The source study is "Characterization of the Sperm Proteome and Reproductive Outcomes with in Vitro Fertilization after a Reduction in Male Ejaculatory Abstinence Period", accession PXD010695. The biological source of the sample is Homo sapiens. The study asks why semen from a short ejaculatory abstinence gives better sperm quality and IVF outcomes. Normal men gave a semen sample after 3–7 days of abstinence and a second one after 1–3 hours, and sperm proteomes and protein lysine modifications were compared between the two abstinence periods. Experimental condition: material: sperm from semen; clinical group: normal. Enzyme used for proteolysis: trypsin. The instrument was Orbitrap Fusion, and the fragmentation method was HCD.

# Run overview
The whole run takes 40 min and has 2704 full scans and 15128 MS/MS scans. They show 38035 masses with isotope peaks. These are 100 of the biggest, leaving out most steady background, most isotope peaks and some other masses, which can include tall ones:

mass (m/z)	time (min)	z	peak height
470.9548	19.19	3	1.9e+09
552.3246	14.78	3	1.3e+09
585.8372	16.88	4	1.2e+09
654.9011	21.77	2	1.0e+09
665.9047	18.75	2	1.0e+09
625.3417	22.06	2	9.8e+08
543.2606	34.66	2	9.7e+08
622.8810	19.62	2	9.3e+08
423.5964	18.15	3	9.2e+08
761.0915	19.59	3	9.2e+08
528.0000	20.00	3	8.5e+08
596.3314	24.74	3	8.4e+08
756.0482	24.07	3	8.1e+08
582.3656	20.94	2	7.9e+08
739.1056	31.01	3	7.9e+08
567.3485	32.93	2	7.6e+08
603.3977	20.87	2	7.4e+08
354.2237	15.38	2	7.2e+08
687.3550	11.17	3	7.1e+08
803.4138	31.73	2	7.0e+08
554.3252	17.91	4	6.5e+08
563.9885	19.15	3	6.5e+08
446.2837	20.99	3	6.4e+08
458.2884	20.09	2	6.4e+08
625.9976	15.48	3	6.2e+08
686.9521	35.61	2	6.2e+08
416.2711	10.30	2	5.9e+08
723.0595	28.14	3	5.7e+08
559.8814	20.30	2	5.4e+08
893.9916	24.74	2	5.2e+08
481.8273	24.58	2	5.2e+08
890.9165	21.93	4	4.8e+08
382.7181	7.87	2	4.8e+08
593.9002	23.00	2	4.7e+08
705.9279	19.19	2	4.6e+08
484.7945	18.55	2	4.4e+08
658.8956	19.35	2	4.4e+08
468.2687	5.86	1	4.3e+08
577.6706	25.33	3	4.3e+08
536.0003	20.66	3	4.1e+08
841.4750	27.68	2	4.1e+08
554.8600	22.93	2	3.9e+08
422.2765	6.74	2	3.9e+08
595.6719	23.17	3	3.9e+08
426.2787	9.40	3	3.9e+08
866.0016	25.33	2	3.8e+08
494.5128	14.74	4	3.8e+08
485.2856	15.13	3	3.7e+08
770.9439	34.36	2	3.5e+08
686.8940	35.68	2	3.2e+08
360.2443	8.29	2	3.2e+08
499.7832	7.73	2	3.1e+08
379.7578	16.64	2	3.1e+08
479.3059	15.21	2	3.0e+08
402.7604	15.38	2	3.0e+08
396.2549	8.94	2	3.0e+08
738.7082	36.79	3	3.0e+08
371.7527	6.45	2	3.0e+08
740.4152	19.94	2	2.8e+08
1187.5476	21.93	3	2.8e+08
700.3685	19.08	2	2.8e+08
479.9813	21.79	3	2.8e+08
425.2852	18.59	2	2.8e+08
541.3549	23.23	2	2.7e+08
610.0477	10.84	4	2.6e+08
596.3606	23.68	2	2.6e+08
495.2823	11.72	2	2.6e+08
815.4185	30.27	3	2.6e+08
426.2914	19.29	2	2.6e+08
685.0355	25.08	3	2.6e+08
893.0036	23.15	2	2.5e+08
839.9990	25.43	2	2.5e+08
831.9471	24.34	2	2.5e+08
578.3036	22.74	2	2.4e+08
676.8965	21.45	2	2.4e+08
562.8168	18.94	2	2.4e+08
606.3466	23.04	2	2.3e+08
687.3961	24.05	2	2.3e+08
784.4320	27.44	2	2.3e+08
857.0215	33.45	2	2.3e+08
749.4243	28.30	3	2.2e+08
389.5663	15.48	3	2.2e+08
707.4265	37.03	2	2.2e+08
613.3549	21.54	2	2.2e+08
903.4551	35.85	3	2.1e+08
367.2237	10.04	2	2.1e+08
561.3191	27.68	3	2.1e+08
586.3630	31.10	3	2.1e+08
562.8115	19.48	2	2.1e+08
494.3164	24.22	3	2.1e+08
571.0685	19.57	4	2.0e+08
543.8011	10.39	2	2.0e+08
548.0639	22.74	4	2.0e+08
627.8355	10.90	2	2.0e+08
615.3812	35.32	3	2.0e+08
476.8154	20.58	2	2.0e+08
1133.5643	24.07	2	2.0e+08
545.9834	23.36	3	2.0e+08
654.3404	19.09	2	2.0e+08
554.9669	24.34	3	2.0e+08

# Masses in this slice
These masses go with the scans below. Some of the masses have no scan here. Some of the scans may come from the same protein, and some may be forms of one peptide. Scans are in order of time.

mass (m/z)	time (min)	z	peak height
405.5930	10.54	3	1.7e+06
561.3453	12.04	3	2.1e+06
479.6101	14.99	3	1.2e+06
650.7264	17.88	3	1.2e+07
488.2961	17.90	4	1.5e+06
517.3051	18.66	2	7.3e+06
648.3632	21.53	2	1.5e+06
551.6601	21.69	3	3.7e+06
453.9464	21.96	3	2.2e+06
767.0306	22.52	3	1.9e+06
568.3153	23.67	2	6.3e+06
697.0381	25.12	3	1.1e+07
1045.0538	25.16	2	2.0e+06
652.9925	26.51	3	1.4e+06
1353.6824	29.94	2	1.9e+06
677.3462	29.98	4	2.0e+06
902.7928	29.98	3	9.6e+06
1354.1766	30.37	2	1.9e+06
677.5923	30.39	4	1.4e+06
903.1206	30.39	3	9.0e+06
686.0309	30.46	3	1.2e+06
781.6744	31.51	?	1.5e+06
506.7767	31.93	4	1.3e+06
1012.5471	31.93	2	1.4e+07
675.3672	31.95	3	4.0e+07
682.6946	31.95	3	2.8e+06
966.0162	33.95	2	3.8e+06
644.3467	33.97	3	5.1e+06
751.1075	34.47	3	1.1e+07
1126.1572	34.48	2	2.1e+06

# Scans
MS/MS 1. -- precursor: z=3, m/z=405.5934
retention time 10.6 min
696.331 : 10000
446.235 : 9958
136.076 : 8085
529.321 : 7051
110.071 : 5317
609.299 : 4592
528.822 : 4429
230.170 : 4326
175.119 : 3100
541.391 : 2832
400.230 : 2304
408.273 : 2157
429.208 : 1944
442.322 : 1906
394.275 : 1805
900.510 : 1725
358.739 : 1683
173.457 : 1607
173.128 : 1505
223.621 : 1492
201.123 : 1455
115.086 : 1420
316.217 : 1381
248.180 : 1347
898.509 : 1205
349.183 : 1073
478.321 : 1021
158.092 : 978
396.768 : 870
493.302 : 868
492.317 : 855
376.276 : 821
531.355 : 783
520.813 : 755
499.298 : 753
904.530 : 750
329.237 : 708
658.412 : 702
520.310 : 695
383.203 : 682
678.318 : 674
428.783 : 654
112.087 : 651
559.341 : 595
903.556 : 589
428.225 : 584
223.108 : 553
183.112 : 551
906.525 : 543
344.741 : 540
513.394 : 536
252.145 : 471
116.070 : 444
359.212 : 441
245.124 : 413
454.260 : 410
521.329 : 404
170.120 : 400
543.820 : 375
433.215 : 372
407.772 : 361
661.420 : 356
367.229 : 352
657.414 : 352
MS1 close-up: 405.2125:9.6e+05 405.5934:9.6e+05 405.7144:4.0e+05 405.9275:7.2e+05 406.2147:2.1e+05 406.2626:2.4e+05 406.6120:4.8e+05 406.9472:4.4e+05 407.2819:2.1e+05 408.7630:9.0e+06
Peak annotations:
  175.119 y1
  400.230 y4
  499.298 y5
  428.783 y6++
  359.212 b1
  358.739 b2++
  408.273 b3++
  492.317 b5++
  158.092 y1-NH3
  383.203 y4-NH3
  112.087 R-NH3 immonium
  230.170 whole tag
Candidates:
1) [+229.1629]-EK[+229.1629]VPAGR, probability 90%
Source protein: Translation initiation factor eIF2B subunit delta (EIF2B4, Q9UI10)

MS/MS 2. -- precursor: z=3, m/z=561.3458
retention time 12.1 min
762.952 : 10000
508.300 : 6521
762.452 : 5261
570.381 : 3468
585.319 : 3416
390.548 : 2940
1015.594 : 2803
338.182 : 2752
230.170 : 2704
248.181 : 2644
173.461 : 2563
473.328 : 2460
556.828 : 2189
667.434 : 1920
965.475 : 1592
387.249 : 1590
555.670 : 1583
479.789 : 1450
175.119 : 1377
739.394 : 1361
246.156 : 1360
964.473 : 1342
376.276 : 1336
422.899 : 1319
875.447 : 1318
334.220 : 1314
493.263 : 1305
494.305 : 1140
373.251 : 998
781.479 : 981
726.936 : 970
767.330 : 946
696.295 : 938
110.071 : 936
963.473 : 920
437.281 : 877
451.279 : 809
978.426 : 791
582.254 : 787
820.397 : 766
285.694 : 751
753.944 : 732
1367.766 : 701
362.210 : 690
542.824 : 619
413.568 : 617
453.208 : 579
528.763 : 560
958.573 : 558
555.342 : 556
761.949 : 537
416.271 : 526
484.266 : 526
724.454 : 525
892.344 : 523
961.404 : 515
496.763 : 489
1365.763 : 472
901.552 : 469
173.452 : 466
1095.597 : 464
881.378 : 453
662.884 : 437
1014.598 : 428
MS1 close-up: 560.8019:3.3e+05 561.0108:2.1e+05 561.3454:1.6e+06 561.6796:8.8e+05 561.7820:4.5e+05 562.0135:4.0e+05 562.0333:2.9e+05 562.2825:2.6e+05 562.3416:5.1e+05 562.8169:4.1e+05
Peak annotations:
  376.276 y1
  473.328 y2
  570.381 y3
  285.694 y3++
  667.434 y4
  334.220 y4++
  724.454 y5
  781.479 y6
  1095.597 y9
  387.249 b3++
  901.552 b4
  451.279 b4++
  958.573 b5
  479.789 b5++
  1015.594 b6
  508.300 b6++
  556.828 b7++
  555.342 precursor-H2O+++
  555.670 precursor-NH3+++
  230.170 whole tag
Candidates:
1) [+229.1629]-K[+229.1629]GEQGGPPPK[+229.1629], probability 99%
Source protein: Translation initiation factor eIF2B subunit delta (EIF2B4, Q9UI10)

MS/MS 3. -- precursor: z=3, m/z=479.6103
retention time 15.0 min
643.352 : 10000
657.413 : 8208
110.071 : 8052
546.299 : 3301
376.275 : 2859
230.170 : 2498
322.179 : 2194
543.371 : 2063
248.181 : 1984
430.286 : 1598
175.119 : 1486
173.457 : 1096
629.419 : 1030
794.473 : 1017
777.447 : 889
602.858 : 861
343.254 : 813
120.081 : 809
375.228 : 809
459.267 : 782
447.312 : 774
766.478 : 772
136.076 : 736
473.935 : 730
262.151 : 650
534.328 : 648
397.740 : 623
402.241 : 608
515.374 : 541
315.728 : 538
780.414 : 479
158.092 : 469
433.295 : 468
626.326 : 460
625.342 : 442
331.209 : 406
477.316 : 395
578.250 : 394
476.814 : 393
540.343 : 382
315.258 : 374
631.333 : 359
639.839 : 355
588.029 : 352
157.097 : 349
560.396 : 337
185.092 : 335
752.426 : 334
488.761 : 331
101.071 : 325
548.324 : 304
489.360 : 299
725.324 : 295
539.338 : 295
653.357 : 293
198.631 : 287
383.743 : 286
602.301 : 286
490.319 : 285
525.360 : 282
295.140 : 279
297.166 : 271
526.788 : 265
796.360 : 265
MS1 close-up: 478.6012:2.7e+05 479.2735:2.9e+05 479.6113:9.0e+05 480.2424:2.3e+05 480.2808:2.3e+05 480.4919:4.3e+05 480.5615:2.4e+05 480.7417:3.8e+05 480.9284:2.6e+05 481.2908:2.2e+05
Peak annotations:
  175.119 y1
  331.209 y3
  459.267 y4
  546.299 y5
  643.352 y6
  322.179 y6++
  780.414 y7
  343.254 b1
  430.286 b2
  543.371 b3
  657.413 b4
  794.473 b5
  397.740 b5++
  158.092 y1-NH3
  625.342 y6-H2O
  626.326 y6-NH3
  525.360 b3-H2O
  777.447 b5-NH3
  315.258 a1
  515.374 a3
  629.419 a4
  766.478 a5
  473.935 precursor-NH3+++
  157.097 int(GV)
  185.092 int(PS)
  101.071 Q immonium
  110.071 H immonium
  230.170 whole tag
Candidates:
1) [+229.1629]-LSINHPSQGVR, probability 99%
Source protein: Spermatogenesis-associated protein 19, mitochondrial (SPATA19, Q7Z5L4)

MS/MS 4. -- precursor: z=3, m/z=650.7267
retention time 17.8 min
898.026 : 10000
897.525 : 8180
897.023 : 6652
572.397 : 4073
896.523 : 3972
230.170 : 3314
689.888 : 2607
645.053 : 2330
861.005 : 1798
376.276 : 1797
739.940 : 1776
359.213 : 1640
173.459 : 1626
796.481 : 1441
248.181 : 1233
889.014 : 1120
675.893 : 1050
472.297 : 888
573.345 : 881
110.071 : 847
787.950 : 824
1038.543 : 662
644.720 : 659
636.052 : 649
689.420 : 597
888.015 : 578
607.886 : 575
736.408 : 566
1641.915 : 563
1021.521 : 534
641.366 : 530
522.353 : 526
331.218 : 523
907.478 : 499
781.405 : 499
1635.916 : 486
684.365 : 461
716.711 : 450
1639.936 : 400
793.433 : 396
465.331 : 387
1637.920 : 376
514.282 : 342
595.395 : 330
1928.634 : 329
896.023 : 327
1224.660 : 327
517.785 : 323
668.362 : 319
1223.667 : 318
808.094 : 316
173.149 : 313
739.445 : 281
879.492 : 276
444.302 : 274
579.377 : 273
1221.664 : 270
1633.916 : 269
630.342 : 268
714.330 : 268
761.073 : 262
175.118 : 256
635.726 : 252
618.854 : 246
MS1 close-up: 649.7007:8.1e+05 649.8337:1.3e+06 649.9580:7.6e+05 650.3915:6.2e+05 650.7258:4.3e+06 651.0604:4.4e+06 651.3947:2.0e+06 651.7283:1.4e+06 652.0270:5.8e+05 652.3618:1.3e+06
Peak annotations:
  376.276 y1
  572.397 y3
  465.331 y4++
  522.353 y5++
  579.377 y6++
  607.886 y7++
  689.420 y8++
  739.940 y9++
  796.481 y10++
  359.213 b1
  472.297 b2
  573.345 b3
  736.408 b4
  793.433 b5
  907.478 b6
  1021.521 b7
  689.888 b8++
  787.950 b10++
  331.218 a1
  444.302 a2
  644.720 precursor-H2O+++
  645.053 precursor-NH3+++
  230.170 whole tag
Candidates:
1) [+229.1629]-EITYGNNK[+229.1629]PVK[+229.1629], probability 99%
Source protein: Acrosin (ACR, P10323)

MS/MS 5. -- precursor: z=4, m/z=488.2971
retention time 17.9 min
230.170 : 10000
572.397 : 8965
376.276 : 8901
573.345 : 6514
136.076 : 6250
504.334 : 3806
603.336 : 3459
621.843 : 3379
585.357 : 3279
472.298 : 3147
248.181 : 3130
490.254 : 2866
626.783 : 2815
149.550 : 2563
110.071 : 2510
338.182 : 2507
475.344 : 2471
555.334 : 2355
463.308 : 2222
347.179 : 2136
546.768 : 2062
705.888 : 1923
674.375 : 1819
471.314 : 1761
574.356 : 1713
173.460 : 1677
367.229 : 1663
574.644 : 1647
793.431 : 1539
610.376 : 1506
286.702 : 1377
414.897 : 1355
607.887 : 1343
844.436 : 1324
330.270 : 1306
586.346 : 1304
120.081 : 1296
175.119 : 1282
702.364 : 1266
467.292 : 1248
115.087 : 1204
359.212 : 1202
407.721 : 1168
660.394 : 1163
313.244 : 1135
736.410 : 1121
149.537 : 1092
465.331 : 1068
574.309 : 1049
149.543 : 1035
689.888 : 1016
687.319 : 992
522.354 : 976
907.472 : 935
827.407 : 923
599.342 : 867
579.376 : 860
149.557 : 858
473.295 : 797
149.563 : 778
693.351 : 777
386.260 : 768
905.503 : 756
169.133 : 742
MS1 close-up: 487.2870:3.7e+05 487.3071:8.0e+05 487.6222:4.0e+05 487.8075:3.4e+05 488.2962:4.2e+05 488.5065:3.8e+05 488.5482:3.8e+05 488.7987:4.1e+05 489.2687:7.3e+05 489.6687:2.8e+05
Same neutral mass as scan 4, in a different charge state and at about the same time. The peaks in common include scan 4's b6, b8++, y1, y3, y4++, y5++, y6++ and y7++.
Peak annotations:
  376.276 y1
  475.344 y2
  572.397 y3
  286.702 y3++
  465.331 y4++
  522.354 y5++
  579.376 y6++
  607.887 y7++
  359.212 b1
  472.298 b2
  573.345 b3
  736.410 b4
  793.431 b5
  907.472 b6
  689.888 b8++
  555.334 b3-H2O
  136.076 Y immonium
  230.170 whole tag
Candidates:
1) [+229.1629]-EITYGNNK[+229.1629]PVK[+229.1629], probability 99%
Source protein: Acrosin (ACR, P10323)

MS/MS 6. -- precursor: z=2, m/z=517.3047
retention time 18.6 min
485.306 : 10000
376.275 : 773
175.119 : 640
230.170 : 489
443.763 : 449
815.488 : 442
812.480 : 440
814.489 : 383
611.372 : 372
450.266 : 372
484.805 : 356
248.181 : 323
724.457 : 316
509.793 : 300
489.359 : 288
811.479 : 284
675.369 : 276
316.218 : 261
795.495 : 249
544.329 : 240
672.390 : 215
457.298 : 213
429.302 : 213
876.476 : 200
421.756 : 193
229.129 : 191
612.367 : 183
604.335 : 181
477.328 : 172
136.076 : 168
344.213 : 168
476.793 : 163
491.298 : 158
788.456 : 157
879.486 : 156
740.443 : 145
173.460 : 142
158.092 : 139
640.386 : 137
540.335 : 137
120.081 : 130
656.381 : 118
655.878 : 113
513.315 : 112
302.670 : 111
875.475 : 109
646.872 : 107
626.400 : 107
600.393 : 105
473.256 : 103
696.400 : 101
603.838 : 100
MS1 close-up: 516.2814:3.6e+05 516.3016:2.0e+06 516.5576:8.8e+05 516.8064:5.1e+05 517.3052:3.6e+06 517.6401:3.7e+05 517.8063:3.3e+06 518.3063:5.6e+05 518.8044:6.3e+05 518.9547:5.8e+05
Peak annotations:
  175.119 y1
  344.213 b1
  457.298 b2
  604.335 b3
  675.369 b4
  788.456 b5
  158.092 y1-NH3
  229.129 y2-NH3
  513.315 y5-CH4SO
  626.400 y6-CH4SO
  540.335 b3-CH4SO
  611.372 b4-CH4SO
  724.457 b5-CH4SO
  795.495 b6-CH4SO
  316.218 a1
  429.302 a2
  485.306 precursor-CH4SO++
  230.170 whole tag
Candidates:
1) [+229.1629]-NLM[+15.9949]ALAR, probability 90%
Source protein: Synaptic vesicle membrane protein VAT-1 homolog (VAT1, Q99536)

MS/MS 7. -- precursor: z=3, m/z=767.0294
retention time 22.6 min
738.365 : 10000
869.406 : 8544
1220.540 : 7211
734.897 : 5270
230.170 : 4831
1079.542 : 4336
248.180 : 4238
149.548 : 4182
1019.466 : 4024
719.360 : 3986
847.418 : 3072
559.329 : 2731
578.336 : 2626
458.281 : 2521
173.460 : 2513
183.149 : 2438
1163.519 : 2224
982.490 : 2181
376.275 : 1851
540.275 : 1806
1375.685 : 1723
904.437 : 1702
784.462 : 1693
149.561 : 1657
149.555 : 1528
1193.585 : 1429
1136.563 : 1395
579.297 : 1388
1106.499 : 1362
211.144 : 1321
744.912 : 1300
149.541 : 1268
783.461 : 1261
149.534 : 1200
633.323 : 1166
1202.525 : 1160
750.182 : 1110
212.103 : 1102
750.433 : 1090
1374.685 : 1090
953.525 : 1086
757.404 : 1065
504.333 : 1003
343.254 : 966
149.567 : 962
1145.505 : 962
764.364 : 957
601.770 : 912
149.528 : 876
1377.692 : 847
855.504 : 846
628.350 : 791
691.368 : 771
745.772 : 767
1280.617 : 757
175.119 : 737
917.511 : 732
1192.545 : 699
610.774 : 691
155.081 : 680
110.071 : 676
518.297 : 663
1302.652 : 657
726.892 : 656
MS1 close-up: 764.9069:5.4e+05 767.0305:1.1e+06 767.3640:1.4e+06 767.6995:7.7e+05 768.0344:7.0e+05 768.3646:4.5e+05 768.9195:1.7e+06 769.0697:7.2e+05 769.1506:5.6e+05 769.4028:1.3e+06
Peak annotations:
  578.336 y3
  738.365 y4
  869.406 y5
  982.490 y6
  1079.542 y7
  540.275 y7++
  1136.563 y8
  1193.585 y9
  1280.617 y10
  343.254 b1
  458.281 b2
  559.329 b3
  719.360 b4
  847.418 b5
  904.437 b6
  1019.466 b7
  1106.499 b8
  1163.519 b9
  1220.540 b10
  1145.505 b9-H2O
  1202.525 b10-H2O
  691.368 a4
  1192.545 a10
  155.081 int(GP)
  183.149 int(PL-CO)
  211.144 int(PL)
  212.103 int(GGP)
  518.297 int(C[+57.0215]K[+229.1629])
  633.323 int(C[+57.0215]K[+229.1629]D)
  764.364 int(MC[+57.0215]K[+229.1629]D)
  230.170 whole tag
Candidates:
1) [+229.1629]-IDTC[+57.0215]QGDSGGPLMC[+57.0215]K[+229.1629]DS, probability 99%
Source protein: Acrosin (ACR, P10323)

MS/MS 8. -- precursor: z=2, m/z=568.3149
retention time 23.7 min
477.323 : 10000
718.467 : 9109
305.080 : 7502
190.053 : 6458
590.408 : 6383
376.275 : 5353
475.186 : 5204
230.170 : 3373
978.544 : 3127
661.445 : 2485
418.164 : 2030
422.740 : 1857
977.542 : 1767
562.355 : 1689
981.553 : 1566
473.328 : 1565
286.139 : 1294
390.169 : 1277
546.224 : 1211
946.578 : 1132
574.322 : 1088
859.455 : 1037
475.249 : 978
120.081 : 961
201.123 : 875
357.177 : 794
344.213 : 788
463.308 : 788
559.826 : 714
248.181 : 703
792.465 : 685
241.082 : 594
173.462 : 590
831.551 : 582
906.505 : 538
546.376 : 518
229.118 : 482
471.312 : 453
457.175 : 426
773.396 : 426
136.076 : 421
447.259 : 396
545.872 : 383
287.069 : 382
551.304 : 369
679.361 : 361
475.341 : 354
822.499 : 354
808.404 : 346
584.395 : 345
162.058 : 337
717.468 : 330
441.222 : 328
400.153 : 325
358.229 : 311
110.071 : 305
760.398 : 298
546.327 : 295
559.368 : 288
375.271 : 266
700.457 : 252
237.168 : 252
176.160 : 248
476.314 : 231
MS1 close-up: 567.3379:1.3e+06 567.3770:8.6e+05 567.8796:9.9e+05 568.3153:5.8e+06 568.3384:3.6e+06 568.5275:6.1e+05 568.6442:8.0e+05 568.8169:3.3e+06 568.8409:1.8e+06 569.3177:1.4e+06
Peak annotations:
  376.275 y1
  477.323 y2
  590.408 y3
  661.445 y4
  718.467 y5
  831.551 y6
  946.578 y7
  190.053 b1
  305.080 b2
  418.164 b3
  475.186 b4
  546.224 b5
  700.457 y5-H2O
  241.082 b2-CH4SO
  287.069 b2-H2O
  400.153 b3-H2O
  457.175 b4-H2O
  162.058 a1
  390.169 a3
  201.123 int(DL-CO)
  229.118 int(DL)
  286.139 int(DLG)
  357.177 int(DLGA)
  230.170 whole tag
Candidates:
1) [+42.0106]-M[+15.9949]DLGAITK[+229.1629], probability 99%
Source protein: Phosphoacetylglucosamine mutase (PGM3, O95394)

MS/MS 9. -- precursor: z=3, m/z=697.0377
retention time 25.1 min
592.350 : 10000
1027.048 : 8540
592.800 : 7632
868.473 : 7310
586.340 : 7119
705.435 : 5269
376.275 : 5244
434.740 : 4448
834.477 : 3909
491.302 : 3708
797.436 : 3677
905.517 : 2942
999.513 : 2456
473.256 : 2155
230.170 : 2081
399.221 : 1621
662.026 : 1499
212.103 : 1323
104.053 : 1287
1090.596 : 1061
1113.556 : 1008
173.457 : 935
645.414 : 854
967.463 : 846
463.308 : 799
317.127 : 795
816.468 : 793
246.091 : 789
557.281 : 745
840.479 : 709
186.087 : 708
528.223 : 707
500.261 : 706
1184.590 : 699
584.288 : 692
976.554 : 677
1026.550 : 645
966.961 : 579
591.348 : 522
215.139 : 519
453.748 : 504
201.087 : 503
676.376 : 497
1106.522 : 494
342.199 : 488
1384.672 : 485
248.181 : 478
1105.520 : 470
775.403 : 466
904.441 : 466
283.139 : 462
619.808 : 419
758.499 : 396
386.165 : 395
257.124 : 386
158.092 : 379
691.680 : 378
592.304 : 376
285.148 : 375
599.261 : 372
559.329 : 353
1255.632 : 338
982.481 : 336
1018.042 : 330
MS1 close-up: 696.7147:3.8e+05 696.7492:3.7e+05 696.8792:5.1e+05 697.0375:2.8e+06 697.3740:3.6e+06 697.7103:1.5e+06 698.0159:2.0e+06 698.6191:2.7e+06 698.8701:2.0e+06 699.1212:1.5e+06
Peak annotations:
  376.275 y1
  491.302 y2
  592.350 y3
  705.435 y4
  834.477 y5
  905.517 y6
  976.554 y7
  1090.596 y8
  473.256 b2
  586.340 b3
  797.436 b5
  868.473 b6
  999.513 b7
  1113.556 b8
  1184.590 b9
  1255.632 b10
  1384.672 b11
  816.468 y5-H2O
  982.481 b7-NH3
  840.479 a6
  158.092 int(NA-CO)
  186.087 int(NA)
  201.087 int(AE)
  212.103 int(PN)
  215.139 int(IT)
  246.091 int(MN)
  257.124 int(NAA)
  283.139 int(PNA)
  317.127 int(NAM)
  386.165 int(NAAE)
  528.223 int(PNAMN)
  599.261 int(PNAMNA)
  104.053 M immonium
  230.170 whole tag
Candidates:
1) [+229.1629]-QDLPNAMNAAEITDK[+229.1629], probability 99%
Source protein: ADP-ribosylation factor 1 (ARF1, P84077) (or a close relative)

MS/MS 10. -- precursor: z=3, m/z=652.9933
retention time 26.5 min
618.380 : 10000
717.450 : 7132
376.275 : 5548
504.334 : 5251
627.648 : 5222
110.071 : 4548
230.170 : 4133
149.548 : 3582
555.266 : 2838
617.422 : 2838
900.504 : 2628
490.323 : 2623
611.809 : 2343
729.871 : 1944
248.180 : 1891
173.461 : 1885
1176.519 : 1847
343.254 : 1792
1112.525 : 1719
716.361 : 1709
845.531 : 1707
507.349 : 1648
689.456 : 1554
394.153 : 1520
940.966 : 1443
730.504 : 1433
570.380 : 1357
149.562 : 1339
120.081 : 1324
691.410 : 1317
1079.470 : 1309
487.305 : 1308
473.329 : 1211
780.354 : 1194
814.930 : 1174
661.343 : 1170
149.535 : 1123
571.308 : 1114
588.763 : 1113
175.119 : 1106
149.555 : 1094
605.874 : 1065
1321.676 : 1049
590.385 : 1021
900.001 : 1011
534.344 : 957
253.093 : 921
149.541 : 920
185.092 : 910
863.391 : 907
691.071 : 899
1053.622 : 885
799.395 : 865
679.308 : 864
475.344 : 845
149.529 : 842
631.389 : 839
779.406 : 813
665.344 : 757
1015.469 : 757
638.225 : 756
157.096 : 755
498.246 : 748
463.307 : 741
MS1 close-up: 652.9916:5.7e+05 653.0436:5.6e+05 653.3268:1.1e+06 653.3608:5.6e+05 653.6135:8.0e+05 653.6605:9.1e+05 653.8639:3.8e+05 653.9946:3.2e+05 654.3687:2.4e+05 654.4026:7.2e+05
Peak annotations:
  175.119 y1
  679.308 y5
  780.354 y6
  343.254 b1
  490.323 b2
  618.380 b3
  717.450 b4
  716.361 y6-CH4SO
  863.391 y7-CH4SO
  1079.470 y9-CH4SO
  1176.519 y10-CH4SO
  590.385 a3
  689.456 a4
  120.081 F immonium
  230.170 whole tag
Candidates:
1) [+229.1629]-IFQVPSEM[+15.9949]TEDIM[+15.9949]R, probability 99%
Source protein: Spermatogenesis-associated protein 19, mitochondrial (SPATA19, Q7Z5L4)

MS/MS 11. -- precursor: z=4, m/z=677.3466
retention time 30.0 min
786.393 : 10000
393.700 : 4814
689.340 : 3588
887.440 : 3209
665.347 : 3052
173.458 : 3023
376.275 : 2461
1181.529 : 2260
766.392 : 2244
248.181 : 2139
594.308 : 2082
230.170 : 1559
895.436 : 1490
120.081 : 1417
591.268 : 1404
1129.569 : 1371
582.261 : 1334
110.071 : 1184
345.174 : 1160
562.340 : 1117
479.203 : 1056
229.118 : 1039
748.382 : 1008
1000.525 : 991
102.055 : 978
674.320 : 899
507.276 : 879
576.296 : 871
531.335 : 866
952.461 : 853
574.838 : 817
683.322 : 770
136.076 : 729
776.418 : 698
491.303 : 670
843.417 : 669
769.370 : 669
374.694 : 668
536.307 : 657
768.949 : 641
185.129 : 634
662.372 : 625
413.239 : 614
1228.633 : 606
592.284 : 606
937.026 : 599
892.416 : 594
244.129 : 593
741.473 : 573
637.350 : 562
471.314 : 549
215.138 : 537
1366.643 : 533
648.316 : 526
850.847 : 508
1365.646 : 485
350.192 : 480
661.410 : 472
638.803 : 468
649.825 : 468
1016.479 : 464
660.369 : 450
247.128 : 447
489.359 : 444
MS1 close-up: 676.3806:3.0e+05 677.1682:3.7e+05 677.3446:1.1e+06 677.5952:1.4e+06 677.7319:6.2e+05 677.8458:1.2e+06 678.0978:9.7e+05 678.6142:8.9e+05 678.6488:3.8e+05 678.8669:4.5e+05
Peak annotations:
  479.203 y4
  592.284 y5
  689.340 y6
  345.174 y6++
  786.393 y7
  393.700 y7++
  887.440 y8
  1000.525 y9
  1129.569 y10
  1228.633 y11
  507.276 b2
  594.308 b3
  665.347 b4
  766.392 b5
  895.436 b6
  952.461 b7
  1181.529 b9
  1365.646 b11
  769.370 y7-NH3
  576.296 b3-H2O
  648.316 b4-NH3
  748.382 b5-H2O
  637.350 a4
  185.129 int(IA)
  215.138 int(IT)
  229.118 int(DI)
  413.239 int(DIAL)
  102.055 E immonium
  136.076 Y immonium
  230.170 whole tag
  1366.643 b11 13C
Candidates:
1) [+229.1629]-YNSATEGNDIALVEITPPISC[+57.0215]GR, probability 99%
Source protein: Acrosin (ACR, P10323)

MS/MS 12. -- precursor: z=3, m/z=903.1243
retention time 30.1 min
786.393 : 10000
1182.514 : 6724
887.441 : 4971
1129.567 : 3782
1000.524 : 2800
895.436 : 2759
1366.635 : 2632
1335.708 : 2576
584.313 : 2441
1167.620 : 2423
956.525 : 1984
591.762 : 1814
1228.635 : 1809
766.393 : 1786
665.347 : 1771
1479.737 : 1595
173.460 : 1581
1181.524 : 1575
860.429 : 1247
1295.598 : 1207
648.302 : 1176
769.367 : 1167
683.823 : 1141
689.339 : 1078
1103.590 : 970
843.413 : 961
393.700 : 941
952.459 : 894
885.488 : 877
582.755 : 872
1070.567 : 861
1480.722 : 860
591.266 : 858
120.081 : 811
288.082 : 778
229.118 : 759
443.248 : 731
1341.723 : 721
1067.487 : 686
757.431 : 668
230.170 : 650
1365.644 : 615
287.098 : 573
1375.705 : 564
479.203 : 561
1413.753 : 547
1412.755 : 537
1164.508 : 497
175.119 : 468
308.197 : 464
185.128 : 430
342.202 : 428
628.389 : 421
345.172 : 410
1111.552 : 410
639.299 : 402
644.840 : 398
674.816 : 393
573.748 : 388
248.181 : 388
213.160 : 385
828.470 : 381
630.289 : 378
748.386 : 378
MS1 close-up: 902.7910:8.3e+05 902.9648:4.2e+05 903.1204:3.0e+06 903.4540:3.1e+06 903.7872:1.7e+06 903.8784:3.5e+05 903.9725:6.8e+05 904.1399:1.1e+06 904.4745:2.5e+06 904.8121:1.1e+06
Against scan 11, this peptide measures about 0.99 Da heavier. The peaks in common include that scan's y6, y6++, y7, y7++, y8, y9, y10 and y11. Moved by the same mass: scan 11's b9 to 1182.514, b11 to 1366.635.
Peak annotations:
  175.119 y1
  479.203 y4
  689.339 y6
  345.172 y6++
  786.393 y7
  393.700 y7++
  887.441 y8
  1000.524 y9
  1129.567 y10
  1228.635 y11
  1341.723 y12
  1412.755 y13
  665.347 b4
  766.393 b5
  895.436 b6
  952.459 b7
  1067.487 b8
  1182.514 b9
  1295.598 b10
  1366.635 b11
  769.367 y7-NH3
  1111.552 y10-H2O
  748.386 b5-H2O
  1164.508 b9-H2O
  185.128 int(IA)
  213.160 int(LV)
  229.118 int(DI)
  288.082 int(GN[+0.9840]D)
  308.197 int(PPI)
  342.202 int(LVE)
  443.248 int(VEIT)
  230.170 whole tag
  1413.753 y13 13C
Candidates:
1) [+229.1629]-YNSATEGN[+0.9840]DIALVEITPPISC[+57.0215]GR, probability 99%
Source protein: Acrosin (ACR, P10323)

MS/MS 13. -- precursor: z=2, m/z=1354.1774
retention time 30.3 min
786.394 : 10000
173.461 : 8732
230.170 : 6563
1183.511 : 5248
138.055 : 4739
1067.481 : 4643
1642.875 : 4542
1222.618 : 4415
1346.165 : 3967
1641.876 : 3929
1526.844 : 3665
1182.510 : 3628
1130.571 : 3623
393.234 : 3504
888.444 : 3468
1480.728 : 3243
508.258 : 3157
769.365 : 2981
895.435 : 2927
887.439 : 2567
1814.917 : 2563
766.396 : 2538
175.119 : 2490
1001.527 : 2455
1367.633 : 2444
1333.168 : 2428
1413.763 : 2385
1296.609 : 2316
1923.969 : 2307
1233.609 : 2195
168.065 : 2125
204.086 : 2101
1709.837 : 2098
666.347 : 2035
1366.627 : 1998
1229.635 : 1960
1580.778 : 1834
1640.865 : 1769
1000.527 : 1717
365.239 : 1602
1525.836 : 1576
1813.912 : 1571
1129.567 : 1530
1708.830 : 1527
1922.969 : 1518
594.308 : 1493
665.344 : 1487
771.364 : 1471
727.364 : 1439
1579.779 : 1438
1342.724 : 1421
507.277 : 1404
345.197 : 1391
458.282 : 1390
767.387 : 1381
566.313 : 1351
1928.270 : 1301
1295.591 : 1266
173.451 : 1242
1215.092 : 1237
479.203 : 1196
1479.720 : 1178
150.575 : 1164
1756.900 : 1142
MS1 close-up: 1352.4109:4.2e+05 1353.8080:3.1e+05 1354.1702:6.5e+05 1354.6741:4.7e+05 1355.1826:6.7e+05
The same neutral mass as scan 12, at another charge and at about the same time. Recurring here: scan 12's b10, b11, y1, y4, y7, y8, y9 and y10.
Peak annotations:
  175.119 y1
  479.203 y4
  786.394 y7
  887.439 y8
  1000.527 y9
  1129.567 y10
  1525.836 y14
  1640.865 y15
  393.234 b1
  507.277 b2
  594.308 b3
  665.344 b4
  766.396 b5
  895.435 b6
  1067.481 b8
  1182.510 b9
  1295.591 b10
  1366.627 b11
  1479.720 b12
  769.365 y7-NH3
  365.239 a1
  566.313 a3
  230.170 whole tag
  1183.511 b9 13C
  1367.633 b11 13C
Candidates:
1) [+229.1629]-YNSATEGN[+0.9840]DIALVEITPPISC[+57.0215]GR, probability 99%
Source protein: Acrosin (ACR, P10323)

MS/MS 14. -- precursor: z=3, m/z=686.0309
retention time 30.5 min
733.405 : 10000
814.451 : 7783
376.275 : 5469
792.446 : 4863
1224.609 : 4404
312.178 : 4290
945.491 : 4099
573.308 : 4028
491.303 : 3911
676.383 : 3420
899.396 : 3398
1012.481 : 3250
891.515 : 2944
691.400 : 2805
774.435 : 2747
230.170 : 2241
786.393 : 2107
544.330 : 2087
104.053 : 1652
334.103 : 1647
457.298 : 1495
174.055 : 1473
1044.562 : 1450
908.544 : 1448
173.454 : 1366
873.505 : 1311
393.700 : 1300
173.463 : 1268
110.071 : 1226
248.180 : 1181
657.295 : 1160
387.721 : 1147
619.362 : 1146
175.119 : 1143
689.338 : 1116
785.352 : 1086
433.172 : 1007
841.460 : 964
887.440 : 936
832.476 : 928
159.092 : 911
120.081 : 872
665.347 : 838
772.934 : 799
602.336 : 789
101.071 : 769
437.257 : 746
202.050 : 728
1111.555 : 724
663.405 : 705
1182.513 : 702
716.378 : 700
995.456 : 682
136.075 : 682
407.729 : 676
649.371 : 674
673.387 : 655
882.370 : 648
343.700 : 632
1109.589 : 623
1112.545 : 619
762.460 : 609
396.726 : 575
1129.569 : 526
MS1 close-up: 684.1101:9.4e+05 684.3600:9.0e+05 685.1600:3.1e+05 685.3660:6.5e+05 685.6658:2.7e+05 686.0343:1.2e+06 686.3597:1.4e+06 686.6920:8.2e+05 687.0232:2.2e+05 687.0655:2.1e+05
Peak annotations:
  376.275 y1
  491.303 y2
  619.362 y3
  676.383 y4
  733.405 y5
  832.476 y6
  457.298 b2
  544.330 b3
  691.400 b4
  792.446 b5
  891.515 b6
  1109.589 b7
  1224.609 b8
  602.336 y3-NH3
  716.378 y5-NH3
  673.387 b4-H2O
  774.435 b5-H2O
  873.505 b6-H2O
  663.405 a4
  334.103 int(W[+31.9898]D)
  433.172 int(VW[+31.9898]D)
  101.071 Q immonium
  120.081 F immonium
  159.092 W immonium
  230.170 whole tag
Candidates:
1) [+229.1629]-NISFTVW[+31.9898]DVGGQDK[+229.1629], probability 90%
Source protein: ADP-ribosylation factor 1 (ARF1, P84077) (or a close relative)

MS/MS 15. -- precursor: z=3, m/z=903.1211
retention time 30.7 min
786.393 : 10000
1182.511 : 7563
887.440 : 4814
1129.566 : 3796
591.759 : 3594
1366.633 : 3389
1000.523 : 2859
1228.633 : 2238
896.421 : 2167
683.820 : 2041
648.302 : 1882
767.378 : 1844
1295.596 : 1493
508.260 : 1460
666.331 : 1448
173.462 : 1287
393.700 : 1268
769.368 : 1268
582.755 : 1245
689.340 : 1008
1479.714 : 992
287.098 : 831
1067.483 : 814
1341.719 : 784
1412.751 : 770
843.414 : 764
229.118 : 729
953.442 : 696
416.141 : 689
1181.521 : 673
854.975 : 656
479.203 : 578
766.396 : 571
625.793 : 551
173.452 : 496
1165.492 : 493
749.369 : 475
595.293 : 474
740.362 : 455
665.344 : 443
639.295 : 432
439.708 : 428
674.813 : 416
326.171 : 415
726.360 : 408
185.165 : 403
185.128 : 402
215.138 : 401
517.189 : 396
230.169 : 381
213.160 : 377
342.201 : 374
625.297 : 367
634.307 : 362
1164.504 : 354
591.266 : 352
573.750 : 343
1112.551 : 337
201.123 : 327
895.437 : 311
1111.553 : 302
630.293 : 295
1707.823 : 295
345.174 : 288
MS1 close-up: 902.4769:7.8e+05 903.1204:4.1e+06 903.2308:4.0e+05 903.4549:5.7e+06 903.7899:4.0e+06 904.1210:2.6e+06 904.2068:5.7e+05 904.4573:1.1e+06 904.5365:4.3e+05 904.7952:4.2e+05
The same neutral mass as scan 13, at another charge and at about the same time. A modification may sit on another residue here, which would move the fragments between the two sites. The peaks in common include that scan's b10, b11, b12, y4, y7, y8, y9 and y10.
Peak annotations:
  479.203 y4
  689.340 y6
  345.174 y6++
  786.393 y7
  393.700 y7++
  887.440 y8
  1000.523 y9
  1129.566 y10
  1228.633 y11
  1341.719 y12
  1412.751 y13
  508.260 b2
  595.293 b3
  666.331 b4
  767.378 b5
  896.421 b6
  953.442 b7
  1067.483 b8
  1182.511 b9
  1295.596 b10
  1366.633 b11
  1479.714 b12
  1707.823 b14
  769.368 y7-NH3
  1111.553 y10-H2O
  749.369 b5-H2O
  1164.504 b9-H2O
  1165.492 b9-NH3
  185.128 int(IA)
  185.165 int(LV-CO)
  201.123 int(IS)
  213.160 int(LV)
  215.138 int(IT)
  229.118 int(DI)
  287.098 int(GND)
  342.201 int(LVE)
  416.141 int(EGND)
  230.169 whole tag
  1112.551 y10-H2O 13C
Candidates:
1) [+229.1629]-YN[+0.9840]SATEGNDIALVEITPPISC[+57.0215]GR, probability 98%
Source protein: Acrosin (ACR, P10323)

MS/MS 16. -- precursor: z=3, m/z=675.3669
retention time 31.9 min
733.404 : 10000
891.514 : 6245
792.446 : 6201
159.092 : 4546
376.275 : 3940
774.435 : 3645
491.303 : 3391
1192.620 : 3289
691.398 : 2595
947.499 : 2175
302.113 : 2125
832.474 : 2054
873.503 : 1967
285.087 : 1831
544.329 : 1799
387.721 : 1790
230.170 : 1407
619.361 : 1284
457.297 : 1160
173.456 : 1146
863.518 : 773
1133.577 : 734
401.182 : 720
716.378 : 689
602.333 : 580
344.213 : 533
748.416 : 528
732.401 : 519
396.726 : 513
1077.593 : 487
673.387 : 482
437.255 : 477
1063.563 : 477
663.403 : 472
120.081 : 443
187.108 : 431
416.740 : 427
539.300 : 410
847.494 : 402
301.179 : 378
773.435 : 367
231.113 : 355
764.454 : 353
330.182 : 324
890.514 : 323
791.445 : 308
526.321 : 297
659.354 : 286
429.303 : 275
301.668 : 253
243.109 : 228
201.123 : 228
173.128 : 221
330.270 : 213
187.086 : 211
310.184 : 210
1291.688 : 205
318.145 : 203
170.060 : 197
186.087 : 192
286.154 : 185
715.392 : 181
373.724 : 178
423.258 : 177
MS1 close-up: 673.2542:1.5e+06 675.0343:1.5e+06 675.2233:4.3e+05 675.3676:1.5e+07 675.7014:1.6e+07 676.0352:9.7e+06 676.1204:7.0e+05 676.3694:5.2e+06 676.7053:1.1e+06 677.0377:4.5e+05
Relative to scan 14, this peptide measures about 31.99 Da lighter. Shared peaks include that scan's b4, b5, b6, y1, y2, y3, y5 and y6. Moved by the same mass: that scan's b7 to 1077.593, b8 to 1192.620.
Peak annotations:
  376.275 y1
  491.303 y2
  619.361 y3
  310.184 y3++
  733.404 y5
  832.474 y6
  416.740 y6++
  947.499 y7
  1133.577 y8
  344.213 b1
  457.297 b2
  544.329 b3
  691.398 b4
  792.446 b5
  891.514 b6
  1077.593 b7
  1192.620 b8
  1291.688 b9
  602.333 y3-NH3
  301.179 y3-H2O++
  301.668 y3-NH3++
  659.354 y4-NH3
  330.182 y4-NH3++
  715.392 y5-H2O
  716.378 y5-NH3
  526.321 b3-H2O
  673.387 b4-H2O
  774.435 b5-H2O
  873.503 b6-H2O
  429.303 a2
  663.403 a4
  764.454 a5
  863.518 a6
  173.128 int(IS-CO)
  186.087 int(GQ)
  201.123 int(IS)
  243.109 int(GGQ)
  286.154 int(VW)
  302.113 int(WD)
  401.182 int(VWD)
  120.081 F immonium
  159.092 W immonium
  230.170 whole tag
Candidates:
1) [+229.1629]-NISFTVWDVGGQDK[+229.1629], probability 99%
Source protein: ADP-ribosylation factor 1 (ARF1, P84077) (or a close relative)

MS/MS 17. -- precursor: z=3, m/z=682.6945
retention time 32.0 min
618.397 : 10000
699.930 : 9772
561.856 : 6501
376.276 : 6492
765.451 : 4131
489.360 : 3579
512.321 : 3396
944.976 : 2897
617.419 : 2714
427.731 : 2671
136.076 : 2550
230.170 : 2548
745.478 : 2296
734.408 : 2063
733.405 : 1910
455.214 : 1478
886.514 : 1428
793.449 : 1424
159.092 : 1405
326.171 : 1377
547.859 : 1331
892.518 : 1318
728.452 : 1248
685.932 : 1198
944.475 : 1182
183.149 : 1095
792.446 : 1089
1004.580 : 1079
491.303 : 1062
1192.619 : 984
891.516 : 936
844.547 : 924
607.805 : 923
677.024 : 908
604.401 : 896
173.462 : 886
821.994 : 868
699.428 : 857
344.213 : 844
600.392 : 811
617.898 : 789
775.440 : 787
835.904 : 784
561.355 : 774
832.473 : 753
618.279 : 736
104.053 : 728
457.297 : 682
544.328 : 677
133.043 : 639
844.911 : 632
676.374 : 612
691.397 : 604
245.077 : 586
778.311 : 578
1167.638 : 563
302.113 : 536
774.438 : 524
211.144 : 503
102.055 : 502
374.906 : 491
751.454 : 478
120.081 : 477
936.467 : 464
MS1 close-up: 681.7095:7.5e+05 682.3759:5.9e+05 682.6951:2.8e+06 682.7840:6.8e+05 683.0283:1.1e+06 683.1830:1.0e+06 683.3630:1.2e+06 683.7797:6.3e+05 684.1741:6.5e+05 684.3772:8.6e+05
Relative to scan 16, the neutral mass is about 21.98 Da heavier. Shared peaks include that scan's b3, b4, b5, b6, y1, y2, y5 and y6.
Peak annotations:
  376.276 y1
  491.303 y2
  733.405 y5
  832.473 y6
  344.213 b1
  457.297 b2
  544.328 b3
  691.397 b4
  792.446 b5
  891.516 b6
  774.438 b5-H2O
  677.024 precursor-NH3+++
  120.081 F immonium
  159.092 W immonium
  230.170 whole tag
Candidates:
1) [+229.1629]-NISFTVWDVGGQDK[+229.1629] plus a sodium ion in place of a proton (+21.982 Da), site not determined, probability 90%
Source protein: ADP-ribosylation factor 1 (ARF1, P84077) (or a close relative)

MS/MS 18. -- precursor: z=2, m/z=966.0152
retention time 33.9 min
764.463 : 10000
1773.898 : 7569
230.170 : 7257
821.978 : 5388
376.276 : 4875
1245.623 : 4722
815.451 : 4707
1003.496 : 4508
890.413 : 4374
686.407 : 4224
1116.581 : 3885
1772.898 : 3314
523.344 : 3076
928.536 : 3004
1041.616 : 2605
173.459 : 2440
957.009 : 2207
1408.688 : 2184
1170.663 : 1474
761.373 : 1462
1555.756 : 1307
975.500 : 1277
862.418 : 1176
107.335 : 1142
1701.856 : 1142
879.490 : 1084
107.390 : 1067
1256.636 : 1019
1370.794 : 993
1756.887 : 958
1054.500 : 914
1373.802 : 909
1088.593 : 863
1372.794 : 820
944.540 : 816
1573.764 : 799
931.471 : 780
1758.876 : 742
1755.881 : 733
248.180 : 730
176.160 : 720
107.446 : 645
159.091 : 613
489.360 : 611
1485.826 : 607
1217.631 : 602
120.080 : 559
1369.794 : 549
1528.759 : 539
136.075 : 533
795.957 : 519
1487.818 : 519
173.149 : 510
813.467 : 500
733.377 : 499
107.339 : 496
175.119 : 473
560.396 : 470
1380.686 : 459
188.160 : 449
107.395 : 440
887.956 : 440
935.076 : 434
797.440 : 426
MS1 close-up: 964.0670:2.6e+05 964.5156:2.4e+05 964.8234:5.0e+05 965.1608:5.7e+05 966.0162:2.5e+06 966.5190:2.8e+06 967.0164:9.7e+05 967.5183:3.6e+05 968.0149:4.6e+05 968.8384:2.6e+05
Peak annotations:
  376.276 y1
  523.344 y2
  686.407 y3
  815.451 y4
  928.536 y5
  1041.616 y6
  1170.663 y7
  764.463 y8++
  821.978 y9++
  879.490 y10++
  761.373 b4
  890.413 b5
  1003.496 b6
  1116.581 b7
  1245.623 b8
  1408.688 b9
  1555.756 b10
  797.440 y4-H2O
  813.467 y9-NH3++
  733.377 a4
  862.418 a5
  975.500 a6
  1088.593 a7
  1217.631 a8
  1380.686 a9
  957.009 precursor-H2O++
  120.080 F immonium
  136.075 Y immonium
  230.170 whole tag
Candidates:
1) [+42.0106]-MDDK[+229.1629]ELIEYFK[+229.1629], probability 99%
Source protein: Translation initiation factor eIF2B subunit alpha (EIF2B1, Q14232)

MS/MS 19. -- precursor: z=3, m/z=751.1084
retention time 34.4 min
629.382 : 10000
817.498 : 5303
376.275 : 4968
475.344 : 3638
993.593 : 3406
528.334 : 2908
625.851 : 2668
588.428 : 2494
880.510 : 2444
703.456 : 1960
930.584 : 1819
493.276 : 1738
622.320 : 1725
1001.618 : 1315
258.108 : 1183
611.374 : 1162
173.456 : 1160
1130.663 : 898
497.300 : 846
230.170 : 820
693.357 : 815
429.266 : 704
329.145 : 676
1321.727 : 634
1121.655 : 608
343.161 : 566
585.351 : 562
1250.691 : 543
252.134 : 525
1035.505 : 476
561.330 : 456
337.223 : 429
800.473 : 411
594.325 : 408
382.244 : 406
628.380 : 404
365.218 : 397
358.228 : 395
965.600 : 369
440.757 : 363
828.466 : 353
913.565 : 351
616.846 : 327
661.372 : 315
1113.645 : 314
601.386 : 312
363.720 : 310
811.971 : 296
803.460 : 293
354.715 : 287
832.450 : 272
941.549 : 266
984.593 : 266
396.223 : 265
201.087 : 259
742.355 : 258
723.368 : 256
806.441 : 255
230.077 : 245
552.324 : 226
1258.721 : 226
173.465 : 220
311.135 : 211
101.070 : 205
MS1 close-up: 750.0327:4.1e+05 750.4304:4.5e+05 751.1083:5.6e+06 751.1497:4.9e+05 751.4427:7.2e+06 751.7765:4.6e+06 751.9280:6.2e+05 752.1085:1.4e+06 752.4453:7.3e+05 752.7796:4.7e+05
Peak annotations:
  376.275 y1
  475.344 y2
  588.428 y3
  703.456 y4
  817.498 y5
  930.584 y6
  1001.618 y7
  1130.663 y8
  1258.721 y9
  811.971 y13++
  358.228 b1
  429.266 b2
  528.334 b3
  629.382 b4
  880.510 b7
  993.593 b8
  1121.655 b9
  1250.691 b10
  1321.727 b11
  800.473 y5-NH3
  984.593 y7-NH3
  1113.645 y8-NH3
  803.460 y13-NH3++
  611.374 b4-H2O
  601.386 a4
  965.600 a8
  201.087 int(EA)
  230.077 int(ND)
  252.134 int(PPG)
  258.108 int(QE)
  311.135 int(QEA-H2O)
  329.145 int(QEA)
  343.161 int(IND)
  365.218 int(PPGL)
  396.223 int(PGLQ)
  493.276 int(PPGLQ)
  622.320 int(PPGLQE)
  101.070 Q immonium
  230.170 whole tag
Candidates:
1) [+229.1629]-QAVTPPGLQEAINDLVK[+229.1629], probability 99%
Source protein: Phosphoacetylglucosamine mutase (PGM3, O95394)

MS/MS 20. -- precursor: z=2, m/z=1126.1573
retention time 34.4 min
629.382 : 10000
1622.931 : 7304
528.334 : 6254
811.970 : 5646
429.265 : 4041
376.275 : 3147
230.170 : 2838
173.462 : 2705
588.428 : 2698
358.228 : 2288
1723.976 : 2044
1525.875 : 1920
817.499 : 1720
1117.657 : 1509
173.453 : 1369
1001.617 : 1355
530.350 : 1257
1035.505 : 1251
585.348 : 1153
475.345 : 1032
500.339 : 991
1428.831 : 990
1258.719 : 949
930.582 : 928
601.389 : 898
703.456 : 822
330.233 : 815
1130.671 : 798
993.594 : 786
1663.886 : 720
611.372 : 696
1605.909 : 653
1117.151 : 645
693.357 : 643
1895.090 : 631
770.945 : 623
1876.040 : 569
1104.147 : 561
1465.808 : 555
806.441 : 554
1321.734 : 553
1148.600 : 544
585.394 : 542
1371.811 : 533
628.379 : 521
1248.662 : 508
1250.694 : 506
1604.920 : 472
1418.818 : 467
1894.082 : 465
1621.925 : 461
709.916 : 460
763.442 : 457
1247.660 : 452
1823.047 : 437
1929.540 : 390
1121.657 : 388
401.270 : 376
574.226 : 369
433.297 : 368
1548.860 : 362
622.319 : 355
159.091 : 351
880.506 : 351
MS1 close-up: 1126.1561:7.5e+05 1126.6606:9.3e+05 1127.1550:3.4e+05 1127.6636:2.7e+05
The same neutral mass as scan 19, in a different charge state and at about the same time. Recurring here: that scan's y3, y4, y5, y6, y7, y8, y9 and y13++.
Peak annotations:
  376.275 y1
  475.345 y2
  588.428 y3
  703.456 y4
  817.499 y5
  930.582 y6
  1001.617 y7
  1130.671 y8
  1258.719 y9
  1371.811 y10
  1428.831 y11
  1525.875 y12
  763.442 y12++
  1622.931 y13
  811.970 y13++
  1723.976 y14
  1823.047 y15
  1894.082 y16
  358.228 b1
  429.265 b2
  528.334 b3
  629.382 b4
  880.506 b7
  993.594 b8
  1121.657 b9
  1250.694 b10
  1321.734 b11
  1548.860 b13
  1663.886 b14
  1876.040 b16
  1604.920 y13-H2O
  1605.909 y13-NH3
  611.372 b4-H2O
  330.233 a1
  401.270 a2
  500.339 a3
  601.389 a4
  1117.151 precursor-H2O++
  622.319 int(PPGLQE)
  230.170 whole tag
  1117.657 precursor-H2O++ 13C
  1895.090 y16 13C
Candidates:
1) [+229.1629]-QAVTPPGLQEAINDLVK[+229.1629], probability 99%
Source protein: Phosphoacetylglucosamine mutase (PGM3, O95394)

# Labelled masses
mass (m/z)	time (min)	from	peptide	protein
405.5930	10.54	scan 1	[+229.1629]-EK[+229.1629]VPAGR	EIF2B4
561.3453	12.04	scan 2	[+229.1629]-K[+229.1629]GEQGGPPPK[+229.1629]	EIF2B4
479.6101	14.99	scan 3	[+229.1629]-LSINHPSQGVR	SPATA19
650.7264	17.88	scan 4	[+229.1629]-EITYGNNK[+229.1629]PVK[+229.1629]	ACR
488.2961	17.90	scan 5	[+229.1629]-EITYGNNK[+229.1629]PVK[+229.1629]	ACR
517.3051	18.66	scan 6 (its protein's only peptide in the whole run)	[+229.1629]-NLM[+15.9949]ALAR	VAT1 (rests on one peptide)
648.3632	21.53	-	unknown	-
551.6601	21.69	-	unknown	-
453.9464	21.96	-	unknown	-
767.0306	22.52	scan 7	[+229.1629]-IDTC[+57.0215]QGDSGGPLMC[+57.0215]K[+229.1629]DS	ACR
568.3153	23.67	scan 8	[+42.0106]-M[+15.9949]DLGAITK[+229.1629]	PGM3
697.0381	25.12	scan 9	[+229.1629]-QDLPNAMNAAEITDK[+229.1629]	ARF1 (or a close relative)
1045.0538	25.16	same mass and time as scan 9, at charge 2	[+229.1629]-QDLPNAMNAAEITDK[+229.1629]	ARF1 (or a close relative)
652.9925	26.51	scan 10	[+229.1629]-IFQVPSEM[+15.9949]TEDIM[+15.9949]R	SPATA19
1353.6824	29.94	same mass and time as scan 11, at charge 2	[+229.1629]-YNSATEGNDIALVEITPPISC[+57.0215]GR	ACR
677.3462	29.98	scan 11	[+229.1629]-YNSATEGNDIALVEITPPISC[+57.0215]GR	ACR
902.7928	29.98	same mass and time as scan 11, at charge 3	[+229.1629]-YNSATEGNDIALVEITPPISC[+57.0215]GR	ACR
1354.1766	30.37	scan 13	[+229.1629]-YNSATEGN[+0.9840]DIALVEITPPISC[+57.0215]GR	ACR
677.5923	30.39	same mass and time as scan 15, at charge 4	[+229.1629]-YN[+0.9840]SATEGNDIALVEITPPISC[+57.0215]GR	ACR
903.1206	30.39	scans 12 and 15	[+229.1629]-YNSATEGN[+0.9840]DIALVEITPPISC[+57.0215]GR	ACR
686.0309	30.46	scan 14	[+229.1629]-NISFTVW[+31.9898]DVGGQDK[+229.1629]	ARF1 (or a close relative)
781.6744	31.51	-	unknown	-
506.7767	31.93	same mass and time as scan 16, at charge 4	[+229.1629]-NISFTVWDVGGQDK[+229.1629]	ARF1 (or a close relative)
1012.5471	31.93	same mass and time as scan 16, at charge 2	[+229.1629]-NISFTVWDVGGQDK[+229.1629]	ARF1 (or a close relative)
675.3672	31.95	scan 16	[+229.1629]-NISFTVWDVGGQDK[+229.1629]	ARF1 (or a close relative)
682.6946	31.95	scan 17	[+229.1629]-NISFTVWDVGGQDK[+229.1629] + a sodium ion in place of a proton (+21.982 Da) (site open)	ARF1 (or a close relative)
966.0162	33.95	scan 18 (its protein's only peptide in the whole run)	[+42.0106]-MDDK[+229.1629]ELIEYFK[+229.1629]	EIF2B1 (rests on one peptide)
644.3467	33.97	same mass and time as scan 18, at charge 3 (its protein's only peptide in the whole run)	[+42.0106]-MDDK[+229.1629]ELIEYFK[+229.1629]	EIF2B1 (rests on one peptide)
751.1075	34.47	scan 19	[+229.1629]-QAVTPPGLQEAINDLVK[+229.1629]	PGM3
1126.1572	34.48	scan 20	[+229.1629]-QAVTPPGLQEAINDLVK[+229.1629]	PGM3

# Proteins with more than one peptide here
- Scans 1 and 2: 2 peptides of Translation initiation factor eIF2B subunit delta (EIF2B4, Q9UI10). These scans cover residues 89-95 and 119-128 of its 523 residues.
- Scans 3 and 10: 2 peptides of Spermatogenesis-associated protein 19, mitochondrial (SPATA19, Q7Z5L4). These scans cover residues 58-68 and 124-137 of its 167 residues.
- Scans 4, 5, 7, 11, 12, 13 and 15: 3 peptides of Acrosin (ACR, P10323). These scans cover residues 107-117, 134-156 and 233-249 of its 421 residues.
- Scans 8, 19 and 20: 2 peptides of Phosphoacetylglucosamine mutase (PGM3, O95394). These scans cover residues 1-8 and 470-486 of its 542 residues.
- Scans 9, 14, 16 and 17: 2 peptides of ADP-ribosylation factor 1 (ARF1, P84077). These scans cover residues 60-73 and 128-142 of its 181 residues. Each could also come from a close relative.